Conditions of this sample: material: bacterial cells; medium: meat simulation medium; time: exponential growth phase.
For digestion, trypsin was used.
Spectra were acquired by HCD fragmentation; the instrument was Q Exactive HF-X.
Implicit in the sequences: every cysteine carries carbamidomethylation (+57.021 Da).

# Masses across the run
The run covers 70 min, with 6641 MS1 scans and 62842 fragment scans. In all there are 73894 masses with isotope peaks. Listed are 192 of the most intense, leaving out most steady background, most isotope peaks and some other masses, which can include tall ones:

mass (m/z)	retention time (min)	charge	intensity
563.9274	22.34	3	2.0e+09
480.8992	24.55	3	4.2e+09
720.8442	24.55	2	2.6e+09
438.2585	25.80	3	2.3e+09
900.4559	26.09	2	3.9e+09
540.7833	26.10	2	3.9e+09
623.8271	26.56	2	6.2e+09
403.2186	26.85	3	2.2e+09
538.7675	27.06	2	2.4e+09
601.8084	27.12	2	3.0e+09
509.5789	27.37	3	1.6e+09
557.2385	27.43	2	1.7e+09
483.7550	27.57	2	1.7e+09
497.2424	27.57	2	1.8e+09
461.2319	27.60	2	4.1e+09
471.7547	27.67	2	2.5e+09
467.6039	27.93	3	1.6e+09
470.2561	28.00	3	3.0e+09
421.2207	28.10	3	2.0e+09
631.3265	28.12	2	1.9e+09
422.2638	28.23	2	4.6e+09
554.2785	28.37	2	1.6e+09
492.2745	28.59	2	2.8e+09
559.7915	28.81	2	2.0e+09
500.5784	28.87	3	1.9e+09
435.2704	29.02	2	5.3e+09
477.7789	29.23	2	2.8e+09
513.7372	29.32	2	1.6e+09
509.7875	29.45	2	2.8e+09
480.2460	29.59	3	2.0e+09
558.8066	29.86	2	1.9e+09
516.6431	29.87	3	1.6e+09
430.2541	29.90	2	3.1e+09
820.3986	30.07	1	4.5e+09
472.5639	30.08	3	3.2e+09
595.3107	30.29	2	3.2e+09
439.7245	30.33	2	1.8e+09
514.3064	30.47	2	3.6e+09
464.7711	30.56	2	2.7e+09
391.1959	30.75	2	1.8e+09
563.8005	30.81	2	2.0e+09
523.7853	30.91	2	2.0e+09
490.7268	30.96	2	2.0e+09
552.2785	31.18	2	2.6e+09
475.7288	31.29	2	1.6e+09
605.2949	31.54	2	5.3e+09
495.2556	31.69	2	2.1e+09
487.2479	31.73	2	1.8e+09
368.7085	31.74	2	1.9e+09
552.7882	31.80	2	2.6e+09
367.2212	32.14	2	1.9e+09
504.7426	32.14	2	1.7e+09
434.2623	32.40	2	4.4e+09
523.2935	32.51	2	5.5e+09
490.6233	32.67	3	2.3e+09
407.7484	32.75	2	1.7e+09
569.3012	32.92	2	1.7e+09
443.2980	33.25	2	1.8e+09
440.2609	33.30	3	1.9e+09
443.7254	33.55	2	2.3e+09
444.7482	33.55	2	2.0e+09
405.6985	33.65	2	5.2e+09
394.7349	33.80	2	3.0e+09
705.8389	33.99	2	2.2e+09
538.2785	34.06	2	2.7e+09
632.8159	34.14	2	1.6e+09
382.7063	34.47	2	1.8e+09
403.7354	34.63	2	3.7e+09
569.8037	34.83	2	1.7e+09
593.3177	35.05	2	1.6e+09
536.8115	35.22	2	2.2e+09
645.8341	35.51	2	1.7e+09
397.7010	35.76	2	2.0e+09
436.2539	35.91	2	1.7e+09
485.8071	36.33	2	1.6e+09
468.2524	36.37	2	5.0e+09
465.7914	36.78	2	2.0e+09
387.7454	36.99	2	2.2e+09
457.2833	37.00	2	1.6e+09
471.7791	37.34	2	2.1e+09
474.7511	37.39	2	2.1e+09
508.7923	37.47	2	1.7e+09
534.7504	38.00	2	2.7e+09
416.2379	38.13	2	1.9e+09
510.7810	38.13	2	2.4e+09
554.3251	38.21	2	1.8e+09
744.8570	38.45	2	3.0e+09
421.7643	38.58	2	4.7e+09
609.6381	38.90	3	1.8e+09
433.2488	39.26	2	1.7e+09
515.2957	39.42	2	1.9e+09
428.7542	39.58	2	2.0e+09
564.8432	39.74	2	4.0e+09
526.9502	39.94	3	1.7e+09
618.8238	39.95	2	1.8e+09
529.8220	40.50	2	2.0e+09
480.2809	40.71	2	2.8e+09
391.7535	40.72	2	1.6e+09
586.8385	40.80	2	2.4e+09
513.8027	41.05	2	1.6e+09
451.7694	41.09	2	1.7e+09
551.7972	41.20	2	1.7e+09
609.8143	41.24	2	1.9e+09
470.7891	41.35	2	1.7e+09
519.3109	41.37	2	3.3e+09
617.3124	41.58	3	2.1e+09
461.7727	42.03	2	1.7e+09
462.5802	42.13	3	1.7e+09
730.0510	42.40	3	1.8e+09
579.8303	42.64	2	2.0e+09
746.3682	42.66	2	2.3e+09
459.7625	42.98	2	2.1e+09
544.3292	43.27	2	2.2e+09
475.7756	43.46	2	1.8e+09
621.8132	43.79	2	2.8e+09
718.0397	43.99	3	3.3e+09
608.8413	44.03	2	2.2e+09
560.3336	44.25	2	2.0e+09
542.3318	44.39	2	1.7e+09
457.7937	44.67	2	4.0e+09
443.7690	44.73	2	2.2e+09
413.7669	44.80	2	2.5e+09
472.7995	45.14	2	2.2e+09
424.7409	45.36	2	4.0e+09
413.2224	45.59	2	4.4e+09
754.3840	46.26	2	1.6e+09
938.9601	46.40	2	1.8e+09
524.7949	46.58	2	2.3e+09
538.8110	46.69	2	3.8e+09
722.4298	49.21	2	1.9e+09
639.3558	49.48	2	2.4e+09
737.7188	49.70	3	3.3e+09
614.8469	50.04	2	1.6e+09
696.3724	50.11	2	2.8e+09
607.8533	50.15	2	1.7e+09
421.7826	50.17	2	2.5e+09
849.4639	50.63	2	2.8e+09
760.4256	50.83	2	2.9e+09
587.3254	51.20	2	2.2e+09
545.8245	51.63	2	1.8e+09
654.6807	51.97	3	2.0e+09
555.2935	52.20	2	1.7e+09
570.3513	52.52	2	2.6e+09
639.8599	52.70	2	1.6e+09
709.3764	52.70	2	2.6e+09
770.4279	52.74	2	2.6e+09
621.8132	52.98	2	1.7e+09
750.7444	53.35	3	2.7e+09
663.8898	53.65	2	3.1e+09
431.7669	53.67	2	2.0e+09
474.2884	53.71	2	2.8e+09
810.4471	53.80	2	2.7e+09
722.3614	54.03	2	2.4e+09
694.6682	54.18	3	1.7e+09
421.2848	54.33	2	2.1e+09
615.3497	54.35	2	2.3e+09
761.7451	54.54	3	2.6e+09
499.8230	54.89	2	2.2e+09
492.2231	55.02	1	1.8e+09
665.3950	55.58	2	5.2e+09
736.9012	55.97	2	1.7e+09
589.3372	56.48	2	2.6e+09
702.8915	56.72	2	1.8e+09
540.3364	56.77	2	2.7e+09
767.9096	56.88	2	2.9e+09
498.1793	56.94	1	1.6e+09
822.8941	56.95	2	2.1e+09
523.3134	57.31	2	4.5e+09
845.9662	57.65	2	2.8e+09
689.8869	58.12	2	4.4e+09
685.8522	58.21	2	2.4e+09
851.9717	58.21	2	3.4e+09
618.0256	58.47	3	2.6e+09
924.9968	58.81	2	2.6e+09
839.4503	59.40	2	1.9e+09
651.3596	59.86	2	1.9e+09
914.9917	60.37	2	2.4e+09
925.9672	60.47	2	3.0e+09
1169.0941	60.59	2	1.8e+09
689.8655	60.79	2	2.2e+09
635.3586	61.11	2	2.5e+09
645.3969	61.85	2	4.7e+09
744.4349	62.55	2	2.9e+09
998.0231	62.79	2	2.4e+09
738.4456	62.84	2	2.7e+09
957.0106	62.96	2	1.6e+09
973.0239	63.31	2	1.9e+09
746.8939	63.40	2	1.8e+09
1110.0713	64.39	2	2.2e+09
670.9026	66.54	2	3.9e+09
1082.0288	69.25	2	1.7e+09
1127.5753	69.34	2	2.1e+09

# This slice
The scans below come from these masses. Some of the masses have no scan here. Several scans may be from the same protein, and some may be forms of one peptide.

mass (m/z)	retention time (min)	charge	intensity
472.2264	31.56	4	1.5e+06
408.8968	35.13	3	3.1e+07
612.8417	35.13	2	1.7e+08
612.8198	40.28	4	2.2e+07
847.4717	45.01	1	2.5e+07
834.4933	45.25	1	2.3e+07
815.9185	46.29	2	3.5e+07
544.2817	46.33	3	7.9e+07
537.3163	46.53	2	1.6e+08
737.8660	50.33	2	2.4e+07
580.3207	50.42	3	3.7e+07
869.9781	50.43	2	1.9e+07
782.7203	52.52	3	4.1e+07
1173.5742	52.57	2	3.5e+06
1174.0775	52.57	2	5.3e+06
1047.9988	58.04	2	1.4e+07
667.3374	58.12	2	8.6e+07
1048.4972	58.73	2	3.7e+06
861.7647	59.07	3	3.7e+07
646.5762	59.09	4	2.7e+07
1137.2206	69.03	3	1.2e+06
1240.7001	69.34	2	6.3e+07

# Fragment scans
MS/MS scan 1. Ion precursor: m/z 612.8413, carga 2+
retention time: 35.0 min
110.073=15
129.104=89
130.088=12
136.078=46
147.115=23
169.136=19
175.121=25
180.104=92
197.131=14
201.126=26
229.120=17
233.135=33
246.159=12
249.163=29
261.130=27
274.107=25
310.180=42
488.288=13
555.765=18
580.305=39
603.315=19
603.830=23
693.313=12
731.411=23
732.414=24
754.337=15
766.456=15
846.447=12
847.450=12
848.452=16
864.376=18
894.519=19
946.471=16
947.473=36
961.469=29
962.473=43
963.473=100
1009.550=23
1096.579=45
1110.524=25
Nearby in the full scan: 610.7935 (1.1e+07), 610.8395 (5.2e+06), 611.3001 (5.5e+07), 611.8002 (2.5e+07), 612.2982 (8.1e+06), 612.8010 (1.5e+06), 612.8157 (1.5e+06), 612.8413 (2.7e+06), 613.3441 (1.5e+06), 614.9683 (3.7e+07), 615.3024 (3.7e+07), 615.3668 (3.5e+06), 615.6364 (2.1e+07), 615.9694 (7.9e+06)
Shortlist: {"KSDGATLYITR": "99%"}
Protein: Arginine--tRNA ligase (argS, A0AAW9K761)
Fragment annotation: {"y(1)": 175.121, "y(6)": 766.456, "y(8)": 894.519, "y(9)": 1009.550, "y(10)": 1096.579, "p-H2O^2": 603.830, "imm Y": 136.078}
Probably mixed in: IM(ox)DDSGVEIAR (2+), giving y(2) 246.159, b(2) 261.130, y(4) 488.288, y(7) 731.411, y(8) 846.447, y(9) 961.469

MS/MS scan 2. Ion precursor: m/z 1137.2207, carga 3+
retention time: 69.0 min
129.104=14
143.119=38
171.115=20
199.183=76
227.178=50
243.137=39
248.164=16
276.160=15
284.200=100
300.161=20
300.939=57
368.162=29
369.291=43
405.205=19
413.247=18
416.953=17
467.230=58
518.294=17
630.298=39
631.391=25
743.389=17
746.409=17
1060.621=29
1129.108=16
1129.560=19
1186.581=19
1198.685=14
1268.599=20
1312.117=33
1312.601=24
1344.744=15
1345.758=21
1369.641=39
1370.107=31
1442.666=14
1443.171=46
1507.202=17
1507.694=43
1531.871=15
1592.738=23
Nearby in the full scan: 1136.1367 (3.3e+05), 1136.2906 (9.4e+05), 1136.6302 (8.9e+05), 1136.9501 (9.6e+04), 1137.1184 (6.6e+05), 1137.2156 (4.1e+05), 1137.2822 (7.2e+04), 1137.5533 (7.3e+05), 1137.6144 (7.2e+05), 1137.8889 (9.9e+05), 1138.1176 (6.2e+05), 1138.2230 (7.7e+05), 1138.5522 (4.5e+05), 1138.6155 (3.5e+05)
Shortlist: {"LLGIEFDSYNGEAFYNDKMDEVLDLLEEK": "60%"}
Protein: Arginine--tRNA ligase (argS, A0AAW9K761), if the peptide is right
Fragment annotation: {"y(2)": 276.160, "y(3)": 405.205, "y(4)": 518.294, "y(6)": 746.409, "y(24)^2": 1442.666, "y(25)^2": 1507.202, "b(2)": 227.178, "b(3)": 284.200, "y(1)-H2O": 129.104, "a(2)": 199.183, "int. GIE": 300.161, "int. LGIE": 413.247, "y(24)^2 13C": 1443.171, "y(25)^2 13C": 1507.694}

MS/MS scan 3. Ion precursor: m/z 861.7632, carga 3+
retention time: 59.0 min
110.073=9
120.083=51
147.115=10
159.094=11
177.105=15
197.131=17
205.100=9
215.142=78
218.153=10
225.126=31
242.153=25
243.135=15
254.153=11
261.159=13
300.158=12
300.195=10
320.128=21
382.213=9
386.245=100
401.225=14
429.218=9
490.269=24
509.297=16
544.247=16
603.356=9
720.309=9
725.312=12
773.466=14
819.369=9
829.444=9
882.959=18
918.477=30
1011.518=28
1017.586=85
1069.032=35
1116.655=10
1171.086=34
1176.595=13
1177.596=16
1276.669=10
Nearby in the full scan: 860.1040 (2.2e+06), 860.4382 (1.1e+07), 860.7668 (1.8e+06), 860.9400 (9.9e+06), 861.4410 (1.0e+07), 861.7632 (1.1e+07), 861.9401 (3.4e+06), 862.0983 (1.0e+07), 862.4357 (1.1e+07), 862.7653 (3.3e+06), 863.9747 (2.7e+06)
Shortlist: {"ELGFDWADQMHHVPFGLITQGGK": "99%"}
Protein: Arginine--tRNA ligase (argS, A0AAW9K761)
Fragment annotation: {"y(1)": 147.115, "y(3)": 261.159, "y(5)": 490.269, "y(6)": 603.356, "y(8)": 773.466, "y(10)": 1017.586, "y(10)^2": 509.297, "y(11)": 1116.655, "y(16)^2": 882.959, "y(17)^2": 918.477, "y(18)^2": 1011.518, "y(19)^2": 1069.032, "y(21)^2": 1171.086, "b(2)": 243.135, "b(3)": 300.158, "b(2)-H2O": 225.126, "b(4)-H2O": 429.218, "b(5)-H2O": 544.247, "b(12)-H2O^2": 725.312, "a(2)": 215.142, "int. GF-CO": 177.105, "int. VP": 197.131, "int. GF": 205.100, "int. GFD": 320.128, "int. VPFG": 401.225, "imm H": 110.073, "imm F": 120.083, "imm W": 159.094}

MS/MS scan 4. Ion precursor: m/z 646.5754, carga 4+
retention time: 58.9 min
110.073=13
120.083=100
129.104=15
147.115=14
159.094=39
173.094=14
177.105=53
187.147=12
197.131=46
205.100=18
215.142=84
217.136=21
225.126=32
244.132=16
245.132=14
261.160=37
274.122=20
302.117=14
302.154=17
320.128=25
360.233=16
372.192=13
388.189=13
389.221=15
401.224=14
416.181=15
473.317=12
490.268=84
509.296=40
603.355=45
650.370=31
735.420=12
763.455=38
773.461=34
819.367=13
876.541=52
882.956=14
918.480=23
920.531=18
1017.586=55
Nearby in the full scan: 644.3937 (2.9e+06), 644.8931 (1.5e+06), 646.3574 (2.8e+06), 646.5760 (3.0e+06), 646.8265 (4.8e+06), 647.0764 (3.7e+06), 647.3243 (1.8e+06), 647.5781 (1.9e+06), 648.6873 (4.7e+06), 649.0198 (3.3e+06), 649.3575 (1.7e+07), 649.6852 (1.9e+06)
The same neutral mass as scan 3, in a different charge state and at about the same time. The peaks in common include scan 3's y(3), y(5), y(6), y(8), y(10), y(10)^2, y(16)^2 and y(17)^2.
Shortlist: {"ELGFDWADQMHHVPFGLITQGGK": "90%"}
Protein: Arginine--tRNA ligase (argS, A0AAW9K761)
Fragment annotation: {"y(1)": 147.115, "y(3)": 261.160, "y(4)": 389.221, "y(5)": 490.268, "y(6)": 603.355, "y(8)": 773.461, "y(9)": 920.531, "y(10)": 1017.586, "y(10)^2": 509.296, "y(16)^2": 882.956, "y(17)^2": 918.480, "y(1)-H2O": 129.104, "y(3)-NH3": 244.132, "y(4)-NH3": 372.192, "b(2)-H2O": 225.126, "a(2)": 215.142, "int. GF-CO": 177.105, "int. VP": 197.131, "int. GF": 205.100, "int. PF-CO": 217.136, "int. PF": 245.132, "int. DW-CO": 274.122, "int. DW": 302.117, "int. PFG": 302.154, "int. GFD": 320.128, "int. VPFG": 401.224, "imm H": 110.073, "imm F": 120.083, "imm W": 159.094}

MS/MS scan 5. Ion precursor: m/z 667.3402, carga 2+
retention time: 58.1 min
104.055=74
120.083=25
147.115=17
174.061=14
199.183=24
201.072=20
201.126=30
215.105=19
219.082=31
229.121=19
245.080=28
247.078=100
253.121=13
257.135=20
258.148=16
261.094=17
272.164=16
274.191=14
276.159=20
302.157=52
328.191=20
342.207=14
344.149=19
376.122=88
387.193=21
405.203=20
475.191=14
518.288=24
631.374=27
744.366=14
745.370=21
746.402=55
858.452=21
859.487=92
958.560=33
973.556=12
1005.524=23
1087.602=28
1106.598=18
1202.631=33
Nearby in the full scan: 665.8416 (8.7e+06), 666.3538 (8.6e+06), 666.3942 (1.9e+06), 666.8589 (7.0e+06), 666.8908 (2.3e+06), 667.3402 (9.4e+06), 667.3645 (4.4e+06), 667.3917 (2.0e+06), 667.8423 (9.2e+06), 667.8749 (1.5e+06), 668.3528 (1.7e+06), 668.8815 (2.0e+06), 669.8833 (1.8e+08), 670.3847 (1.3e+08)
Shortlist: {"MDEVLDLLEEK": "99%"}
Protein: Arginine--tRNA ligase (argS, A0AAW9K761)
Fragment annotation: {"y(1)": 147.115, "y(2)": 276.159, "y(3)": 405.203, "y(4)": 518.288, "y(5)": 631.374, "y(6)": 746.402, "y(7)": 859.487, "y(8)": 958.560, "y(9)": 1087.602, "y(10)": 1202.631, "b(2)": 247.078, "b(3)": 376.122, "b(4)": 475.191, "y(2)-H2O": 258.148, "y(3)-H2O": 387.193, "a(2)": 219.082, "int. EV-CO": 201.126, "int. EV": 229.121, "int. DE": 245.080, "int. VLD": 328.191, "int. EVL": 342.207, "int. DEV": 344.149, "imm M": 104.055}

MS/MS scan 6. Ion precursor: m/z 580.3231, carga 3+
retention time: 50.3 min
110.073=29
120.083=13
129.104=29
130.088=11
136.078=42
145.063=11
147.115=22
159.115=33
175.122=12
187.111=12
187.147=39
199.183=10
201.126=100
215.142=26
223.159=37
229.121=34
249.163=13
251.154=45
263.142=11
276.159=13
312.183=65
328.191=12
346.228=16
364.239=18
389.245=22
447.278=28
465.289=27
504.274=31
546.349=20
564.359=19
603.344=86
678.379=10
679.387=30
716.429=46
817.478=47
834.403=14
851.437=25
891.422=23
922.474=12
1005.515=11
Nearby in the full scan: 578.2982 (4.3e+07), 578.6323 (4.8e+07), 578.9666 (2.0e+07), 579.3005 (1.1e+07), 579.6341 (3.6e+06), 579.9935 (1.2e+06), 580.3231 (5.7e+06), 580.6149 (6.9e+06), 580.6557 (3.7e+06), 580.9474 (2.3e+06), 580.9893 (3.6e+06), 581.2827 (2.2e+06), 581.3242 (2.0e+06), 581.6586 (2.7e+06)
Shortlist: {"HILTVDN(deam)GATIVDLEK": "95%"}
Protein: Arginine--tRNA ligase (argS, A0AAW9K761)
Fragment annotation: {"y(1)": 147.115, "y(2)": 276.159, "y(3)": 389.245, "y(4)": 504.274, "y(5)": 603.344, "y(6)": 716.429, "y(7)": 817.478, "b(2)": 251.154, "b(3)": 364.239, "b(4)": 465.289, "b(5)": 564.359, "b(6)": 679.387, "b(8)": 851.437, "b(9)": 922.474, "y(1)-H2O": 129.104, "y(1)-NH3": 130.088, "b(3)-H2O": 346.228, "b(4)-H2O": 447.278, "b(5)-H2O": 546.349, "b(8)-NH3": 834.403, "b(10)-H2O": 1005.515, "a(2)": 223.159, "int. LT-CO": 187.147, "int. TV": 201.126, "int. LT": 215.142, "int. DL": 229.121, "int. IVD": 328.191, "imm H": 110.073}

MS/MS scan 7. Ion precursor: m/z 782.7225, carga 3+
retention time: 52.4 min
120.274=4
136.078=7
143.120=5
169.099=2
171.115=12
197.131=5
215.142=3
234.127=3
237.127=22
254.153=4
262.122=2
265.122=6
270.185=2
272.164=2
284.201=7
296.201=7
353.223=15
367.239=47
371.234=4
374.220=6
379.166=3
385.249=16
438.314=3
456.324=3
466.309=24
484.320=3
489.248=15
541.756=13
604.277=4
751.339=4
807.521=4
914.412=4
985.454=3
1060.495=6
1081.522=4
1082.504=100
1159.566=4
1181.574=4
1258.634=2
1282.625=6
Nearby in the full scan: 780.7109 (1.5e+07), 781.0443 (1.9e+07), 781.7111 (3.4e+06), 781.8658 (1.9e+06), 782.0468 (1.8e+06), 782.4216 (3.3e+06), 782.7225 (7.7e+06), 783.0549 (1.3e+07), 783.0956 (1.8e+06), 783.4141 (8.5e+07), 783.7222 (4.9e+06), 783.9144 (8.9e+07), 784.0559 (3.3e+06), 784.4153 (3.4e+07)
Shortlist: {"TYNFAQSLYVVGNEQSNHFK": "90%"}
Protein: Arginine--tRNA ligase (argS, A0AAW9K761)
Fragment annotation: {"y(9)": 1060.495, "y(10)": 1159.566, "y(11)": 1258.634, "b(2)": 265.122, "b(3)": 379.166, "y(8)-H2O": 985.454, "a(2)": 237.127, "imm Y": 136.078}

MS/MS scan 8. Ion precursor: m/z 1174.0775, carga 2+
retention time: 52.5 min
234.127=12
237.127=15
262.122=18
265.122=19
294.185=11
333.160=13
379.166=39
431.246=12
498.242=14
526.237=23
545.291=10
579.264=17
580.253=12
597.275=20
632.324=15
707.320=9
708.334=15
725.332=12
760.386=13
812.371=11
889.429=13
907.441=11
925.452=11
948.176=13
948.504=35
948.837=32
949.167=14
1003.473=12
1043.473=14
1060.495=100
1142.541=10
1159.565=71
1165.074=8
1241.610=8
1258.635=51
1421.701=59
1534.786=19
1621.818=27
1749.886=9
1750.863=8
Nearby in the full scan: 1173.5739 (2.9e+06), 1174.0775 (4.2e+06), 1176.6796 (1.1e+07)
Shortlist: {"TYNFAQSLYVVGNEQSNHFK picked at isotope +1": "99%"}
Protein: Arginine--tRNA ligase (argS, A0AAW9K761)
Fragment annotation: {"y(2)": 294.185, "y(3)": 431.246, "y(4)": 545.291, "y(5)": 632.324, "y(6)": 760.386, "y(7)": 889.429, "y(8)": 1003.473, "y(9)": 1060.495, "y(10)": 1159.565, "y(11)": 1258.635, "y(12)": 1421.701, "y(13)": 1534.786, "y(14)": 1621.818, "y(15)": 1749.886, "b(2)": 265.122, "b(3)": 379.166, "b(4)": 526.237, "b(5)": 597.275, "b(6)": 725.332, "b(7)": 812.371, "b(8)": 925.452, "y(9)-NH3": 1043.473, "y(10)-NH3": 1142.541, "y(11)-NH3": 1241.610, "b(5)-H2O": 579.264, "b(5)-NH3": 580.253, "b(6)-H2O": 707.320, "b(8)-H2O": 907.441, "a(2)": 237.127, "a(4)": 498.242, "p-NH3^2": 1165.074, "int. NF-CO": 234.127, "int. NF": 262.122, "int. NFA": 333.160}

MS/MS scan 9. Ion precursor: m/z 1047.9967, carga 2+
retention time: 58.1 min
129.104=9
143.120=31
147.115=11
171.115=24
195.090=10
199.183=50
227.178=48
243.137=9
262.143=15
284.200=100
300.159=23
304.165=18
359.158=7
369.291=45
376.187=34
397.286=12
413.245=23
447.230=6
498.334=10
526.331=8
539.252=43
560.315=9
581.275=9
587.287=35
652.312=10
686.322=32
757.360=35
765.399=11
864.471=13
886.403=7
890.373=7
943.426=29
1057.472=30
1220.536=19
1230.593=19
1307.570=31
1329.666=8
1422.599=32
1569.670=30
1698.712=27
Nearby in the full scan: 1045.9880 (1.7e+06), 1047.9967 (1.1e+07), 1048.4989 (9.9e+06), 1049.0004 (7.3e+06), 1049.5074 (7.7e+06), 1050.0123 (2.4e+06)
Shortlist: {"LLGIEFDSYNGEAFYNDK": "99%"}
Protein: Arginine--tRNA ligase (argS, A0AAW9K761)
Fragment annotation: {"y(1)": 147.115, "y(2)": 262.143, "y(3)": 376.187, "y(4)": 539.252, "y(5)": 686.322, "y(6)": 757.360, "y(7)": 886.403, "y(8)": 943.426, "y(9)": 1057.472, "y(10)": 1220.536, "y(11)": 1307.570, "y(12)": 1422.599, "y(13)": 1569.670, "y(14)": 1698.712, "b(2)": 227.178, "b(3)": 284.200, "b(4)": 397.286, "b(5)": 526.331, "y(1)-H2O": 129.104, "y(3)-NH3": 359.158, "a(2)": 199.183, "a(4)": 369.291, "a(5)": 498.334, "int. LG-CO": 143.120, "int. LG": 171.115, "int. IE": 243.137, "int. GIE": 300.159, "int. LGIE": 413.245, "int. GIEF": 447.230}

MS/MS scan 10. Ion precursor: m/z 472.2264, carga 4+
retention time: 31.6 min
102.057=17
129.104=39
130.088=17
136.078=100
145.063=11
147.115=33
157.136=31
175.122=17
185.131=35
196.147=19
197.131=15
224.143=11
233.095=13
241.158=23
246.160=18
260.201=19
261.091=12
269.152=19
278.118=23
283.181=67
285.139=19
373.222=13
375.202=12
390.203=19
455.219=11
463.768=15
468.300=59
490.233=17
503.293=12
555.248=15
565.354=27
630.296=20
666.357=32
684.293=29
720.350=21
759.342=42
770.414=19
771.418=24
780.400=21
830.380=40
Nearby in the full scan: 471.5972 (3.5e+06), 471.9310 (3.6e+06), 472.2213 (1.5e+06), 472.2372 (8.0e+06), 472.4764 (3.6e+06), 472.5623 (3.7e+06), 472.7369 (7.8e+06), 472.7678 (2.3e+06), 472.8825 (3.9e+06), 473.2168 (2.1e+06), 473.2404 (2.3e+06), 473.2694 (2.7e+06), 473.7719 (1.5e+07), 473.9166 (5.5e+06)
Shortlist: {"FHAEAEEKPELDDEAR": "65%", "FHEVAETQPELDDEAR": "25%"}
Protein: Arginine--tRNA ligase (argS, A0AAW9K761), if the peptide is right
Fragment annotation (first sequence): {"y(1)": 175.122, "y(2)": 246.160, "y(3)": 375.202, "y(4)": 490.233, "b(2)": 285.139, "imm E": 102.057}

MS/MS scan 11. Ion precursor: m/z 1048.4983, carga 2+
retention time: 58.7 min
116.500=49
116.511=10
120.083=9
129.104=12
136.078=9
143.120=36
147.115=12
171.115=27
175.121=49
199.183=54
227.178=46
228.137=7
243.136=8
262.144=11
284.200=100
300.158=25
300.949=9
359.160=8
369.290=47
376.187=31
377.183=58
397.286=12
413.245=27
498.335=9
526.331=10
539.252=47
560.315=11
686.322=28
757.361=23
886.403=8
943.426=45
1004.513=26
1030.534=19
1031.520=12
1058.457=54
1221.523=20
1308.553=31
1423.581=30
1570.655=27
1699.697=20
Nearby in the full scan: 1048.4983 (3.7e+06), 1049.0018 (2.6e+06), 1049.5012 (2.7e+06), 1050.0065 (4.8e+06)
Compared with scan 9, this peptide measures about 1.00 Da heavier. Recurring here: scan 9's y(1), y(2), y(3), y(4), y(5), y(6), y(7) and y(8). Moved by the same mass: scan 9's y(9) to 1058.457, y(10) to 1221.523, y(11) to 1308.553, y(12) to 1423.581, y(13) to 1570.655.
Shortlist: {"LLGIEFDSYN(deam)GEAFYNDK": "99%"}
Protein: Arginine--tRNA ligase (argS, A0AAW9K761)
Fragment annotation: {"y(1)": 147.115, "y(2)": 262.144, "y(3)": 376.187, "y(4)": 539.252, "y(5)": 686.322, "y(6)": 757.361, "y(7)": 886.403, "y(8)": 943.426, "y(9)": 1058.457, "y(10)": 1221.523, "y(11)": 1308.553, "y(12)": 1423.581, "y(13)": 1570.655, "y(14)": 1699.697, "b(2)": 227.178, "b(3)": 284.200, "b(4)": 397.286, "b(5)": 526.331, "y(1)-H2O": 129.104, "y(3)-NH3": 359.160, "a(2)": 199.183, "a(4)": 369.290, "a(5)": 498.335, "int. LG-CO": 143.120, "int. LG": 171.115, "int. IE": 243.136, "int. GIE": 300.158, "int. LGIE": 413.245, "imm F": 120.083, "imm Y": 136.078}

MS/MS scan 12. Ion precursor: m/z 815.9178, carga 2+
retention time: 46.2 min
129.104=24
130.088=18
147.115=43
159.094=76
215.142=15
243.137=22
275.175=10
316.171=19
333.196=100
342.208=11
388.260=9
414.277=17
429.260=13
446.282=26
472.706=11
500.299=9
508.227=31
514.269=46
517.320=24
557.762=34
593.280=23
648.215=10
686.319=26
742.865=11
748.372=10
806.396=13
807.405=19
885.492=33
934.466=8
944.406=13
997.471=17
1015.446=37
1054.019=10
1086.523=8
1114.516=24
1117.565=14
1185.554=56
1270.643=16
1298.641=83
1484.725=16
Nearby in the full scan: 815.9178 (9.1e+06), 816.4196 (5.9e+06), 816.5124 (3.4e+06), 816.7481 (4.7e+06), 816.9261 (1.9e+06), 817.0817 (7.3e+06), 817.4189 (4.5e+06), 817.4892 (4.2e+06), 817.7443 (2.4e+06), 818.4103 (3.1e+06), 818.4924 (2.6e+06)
Shortlist: {"RLEDGDEEAVALWK": "99%"}
Protein: Arginine--tRNA ligase (argS, A0AAW9K761)
Fragment annotation: {"y(1)": 147.115, "y(2)": 333.196, "y(3)": 446.282, "y(4)": 517.320, "y(10)": 1117.565, "b(4)": 514.269, "b(6)": 686.319, "b(8)": 944.406, "b(8)^2": 472.706, "b(9)": 1015.446, "b(9)^2": 508.227, "b(10)": 1114.516, "b(10)^2": 557.762, "b(11)": 1185.554, "b(11)^2": 593.280, "b(12)": 1298.641, "b(13)": 1484.725, "b(13)^2": 742.865, "y(1)-H2O": 129.104, "y(1)-NH3": 130.088, "y(2)-NH3": 316.171, "y(3)-NH3": 429.260, "a(10)": 1086.523, "a(12)": 1270.643, "p-NH3^2": 807.405, "int. LE-CO": 215.142, "int. LE": 243.137, "imm W": 159.094}

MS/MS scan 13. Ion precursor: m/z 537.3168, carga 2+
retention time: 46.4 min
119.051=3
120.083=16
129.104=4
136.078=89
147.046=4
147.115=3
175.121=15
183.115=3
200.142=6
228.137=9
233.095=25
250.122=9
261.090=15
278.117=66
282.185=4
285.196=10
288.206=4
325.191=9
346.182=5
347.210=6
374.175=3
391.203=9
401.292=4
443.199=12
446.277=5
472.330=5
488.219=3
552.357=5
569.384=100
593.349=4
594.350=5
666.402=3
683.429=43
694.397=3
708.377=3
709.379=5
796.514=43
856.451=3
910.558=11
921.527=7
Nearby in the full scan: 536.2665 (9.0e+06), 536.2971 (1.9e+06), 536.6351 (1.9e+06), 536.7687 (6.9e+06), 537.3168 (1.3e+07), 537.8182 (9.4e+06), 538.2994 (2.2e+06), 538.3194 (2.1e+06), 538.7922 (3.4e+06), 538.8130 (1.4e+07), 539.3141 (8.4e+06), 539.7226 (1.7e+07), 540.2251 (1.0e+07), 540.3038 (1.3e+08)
Shortlist: {"YNLNPALIR": "99%"}
Protein: Arginine--tRNA ligase (argS, A0AAW9K761)
Fragment annotation: {"y(1)": 175.121, "y(2)": 288.206, "y(3)": 401.292, "y(4)": 472.330, "y(5)": 569.384, "y(5)^2": 285.196, "y(6)": 683.429, "y(7)": 796.514, "y(8)": 910.558, "b(2)": 278.117, "b(3)": 391.203, "y(5)-NH3": 552.357, "y(6)-NH3": 666.402, "b(2)-NH3": 261.090, "b(3)-NH3": 374.175, "b(4)-NH3": 488.219, "a(2)": 250.122, "int. NL-CO": 200.142, "int. NL": 228.137, "int. PAL": 282.185, "int. LNP": 325.191, "imm Y": 136.078}
Probably mixed in: ESFDFVTAR (2+), giving y(3) 347.210, y(4) 446.277, y(5) 593.349, y(6) 708.377

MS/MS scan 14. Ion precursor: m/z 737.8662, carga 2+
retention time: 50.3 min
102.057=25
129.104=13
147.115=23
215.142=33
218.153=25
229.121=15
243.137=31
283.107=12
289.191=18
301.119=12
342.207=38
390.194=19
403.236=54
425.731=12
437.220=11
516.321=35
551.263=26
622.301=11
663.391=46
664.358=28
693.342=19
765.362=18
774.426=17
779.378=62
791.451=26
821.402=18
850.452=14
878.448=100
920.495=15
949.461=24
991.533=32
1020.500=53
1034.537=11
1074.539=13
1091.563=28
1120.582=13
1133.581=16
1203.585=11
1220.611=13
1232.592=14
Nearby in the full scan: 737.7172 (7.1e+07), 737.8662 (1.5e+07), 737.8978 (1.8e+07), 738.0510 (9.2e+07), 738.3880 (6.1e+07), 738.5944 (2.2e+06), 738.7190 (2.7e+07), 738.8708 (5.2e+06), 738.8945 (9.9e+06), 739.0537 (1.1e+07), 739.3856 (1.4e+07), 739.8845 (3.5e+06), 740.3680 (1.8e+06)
Shortlist: {"LEDGDEEAVALWK": "60%"}
Protein: Arginine--tRNA ligase (argS, A0AAW9K761), if the peptide is right
Fragment annotation: {"y(1)": 147.115, "y(11)": 1232.592, "b(2)": 243.137, "a(2)": 215.142}

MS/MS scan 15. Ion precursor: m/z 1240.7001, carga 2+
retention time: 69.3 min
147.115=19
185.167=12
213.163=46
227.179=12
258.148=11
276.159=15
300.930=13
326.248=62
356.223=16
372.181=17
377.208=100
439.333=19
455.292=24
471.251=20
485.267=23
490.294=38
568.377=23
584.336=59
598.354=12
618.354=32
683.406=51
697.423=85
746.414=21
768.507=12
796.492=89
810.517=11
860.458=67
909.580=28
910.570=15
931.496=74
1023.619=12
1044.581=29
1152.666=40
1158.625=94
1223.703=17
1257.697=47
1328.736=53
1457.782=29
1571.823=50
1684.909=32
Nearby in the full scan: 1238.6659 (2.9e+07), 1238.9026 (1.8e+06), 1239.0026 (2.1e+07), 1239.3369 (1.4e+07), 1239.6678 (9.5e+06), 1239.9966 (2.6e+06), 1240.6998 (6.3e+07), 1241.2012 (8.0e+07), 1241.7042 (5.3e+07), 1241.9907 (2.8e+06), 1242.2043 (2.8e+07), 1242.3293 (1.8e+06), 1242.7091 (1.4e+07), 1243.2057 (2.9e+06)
Shortlist: {"IVLLEEVLNEAVNLANQQITEK": "99%"}
Protein: Arginine--tRNA ligase (argS, A0AAW9K761)
Fragment annotation: {"y(1)": 147.115, "y(2)": 276.159, "y(3)": 377.208, "y(4)": 490.294, "y(5)": 618.354, "y(6)": 746.414, "y(7)": 860.458, "y(8)": 931.496, "y(9)": 1044.581, "y(10)": 1158.625, "y(11)": 1257.697, "y(12)": 1328.736, "y(13)": 1457.782, "y(14)": 1571.823, "y(15)": 1684.909, "b(2)": 213.163, "b(3)": 326.248, "b(4)": 439.333, "b(5)": 568.377, "b(6)": 697.423, "b(7)": 796.492, "b(8)": 909.580, "b(9)": 1023.619, "b(10)": 1152.666, "b(11)": 1223.703, "y(2)-H2O": 258.148, "a(2)": 185.167, "int. LL": 227.179, "int. LLE": 356.223, "int. LEE": 372.181, "int. VLLE": 455.292, "int. LEEV": 471.251, "int. LLEE": 485.267}

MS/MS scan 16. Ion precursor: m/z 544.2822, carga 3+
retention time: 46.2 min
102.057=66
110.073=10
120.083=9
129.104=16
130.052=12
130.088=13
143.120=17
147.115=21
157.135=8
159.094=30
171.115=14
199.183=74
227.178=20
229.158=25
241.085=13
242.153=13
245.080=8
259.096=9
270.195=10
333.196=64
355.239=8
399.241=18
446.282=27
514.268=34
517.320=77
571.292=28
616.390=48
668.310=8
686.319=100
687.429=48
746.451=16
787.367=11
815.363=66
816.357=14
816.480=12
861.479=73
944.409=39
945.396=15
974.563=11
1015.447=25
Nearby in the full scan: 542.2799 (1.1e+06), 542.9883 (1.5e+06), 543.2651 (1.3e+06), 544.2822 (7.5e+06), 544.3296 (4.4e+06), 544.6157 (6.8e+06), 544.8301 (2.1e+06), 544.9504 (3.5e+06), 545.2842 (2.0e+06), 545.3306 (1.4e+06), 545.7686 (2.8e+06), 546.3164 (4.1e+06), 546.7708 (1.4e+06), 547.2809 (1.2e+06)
Same neutral mass as scan 12, in a different charge state and at about the same time. Shared peaks include scan 12's b(4), b(6), b(8), b(9), y(1), y(2), y(3) and y(4).
Shortlist: {"RLEDGDEEAVALWK": "99%"}
Protein: Arginine--tRNA ligase (argS, A0AAW9K761)
Fragment annotation: {"y(1)": 147.115, "y(2)": 333.196, "y(3)": 446.282, "y(4)": 517.320, "y(5)": 616.390, "y(6)": 687.429, "y(7)": 816.480, "b(2)": 270.195, "b(3)": 399.241, "b(4)": 514.268, "b(5)": 571.292, "b(6)": 686.319, "b(7)": 815.363, "b(8)": 944.409, "b(9)": 1015.447, "y(1)-H2O": 129.104, "y(1)-NH3": 130.088, "b(6)-H2O": 668.310, "a(7)": 787.367, "int. AV-CO": 143.120, "int. AV": 171.115, "int. EE-H2O": 241.085, "int. AVA": 242.153, "int. ED": 245.080, "int. EE": 259.096, "int. AVAL": 355.239, "imm E": 102.057, "imm W": 159.094}

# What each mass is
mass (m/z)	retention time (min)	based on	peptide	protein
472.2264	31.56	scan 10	FHAEAEEKPELDDEAR (uncertain)	argS, if the peptide is right
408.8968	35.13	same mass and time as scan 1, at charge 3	KSDGATLYITR	argS
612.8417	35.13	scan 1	KSDGATLYITR	argS
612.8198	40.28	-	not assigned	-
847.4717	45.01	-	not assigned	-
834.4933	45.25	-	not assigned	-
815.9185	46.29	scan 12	RLEDGDEEAVALWK	argS
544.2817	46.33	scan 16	RLEDGDEEAVALWK	argS
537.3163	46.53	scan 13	YNLNPALIR	argS
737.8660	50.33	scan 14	LEDGDEEAVALWK (uncertain)	argS, if the peptide is right
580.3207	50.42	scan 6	HILTVDN(deam)GATIVDLEK	argS
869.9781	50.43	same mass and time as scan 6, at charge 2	HILTVDN(deam)GATIVDLEK	argS
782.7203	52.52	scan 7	TYNFAQSLYVVGNEQSNHFK	argS
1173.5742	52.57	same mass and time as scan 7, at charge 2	TYNFAQSLYVVGNEQSNHFK	argS
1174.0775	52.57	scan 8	TYNFAQSLYVVGNEQSNHFK picked at isotope +1	argS
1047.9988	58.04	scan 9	LLGIEFDSYNGEAFYNDK	argS
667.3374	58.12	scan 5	MDEVLDLLEEK	argS
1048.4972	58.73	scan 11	LLGIEFDSYN(deam)GEAFYNDK	argS
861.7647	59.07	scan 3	ELGFDWADQMHHVPFGLITQGGK	argS
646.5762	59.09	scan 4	ELGFDWADQMHHVPFGLITQGGK	argS
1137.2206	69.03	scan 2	LLGIEFDSYNGEAFYNDKMDEVLDLLEEK (uncertain)	argS, if the peptide is right
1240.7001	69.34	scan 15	IVLLEEVLNEAVNLANQQITEK	argS

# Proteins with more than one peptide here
- Scans 1, 3, 4, 5, 6, 7, 8, 9, 11, 12, 13, 15 and 16: 9 peptides of Arginine--tRNA ligase (argS, A0AAW9K761). These scans cover residues 217-230, 246-310, 321-340, 348-370 and 379-400 of its 563 residues. Scans 2, 10 and 14 may belong here too.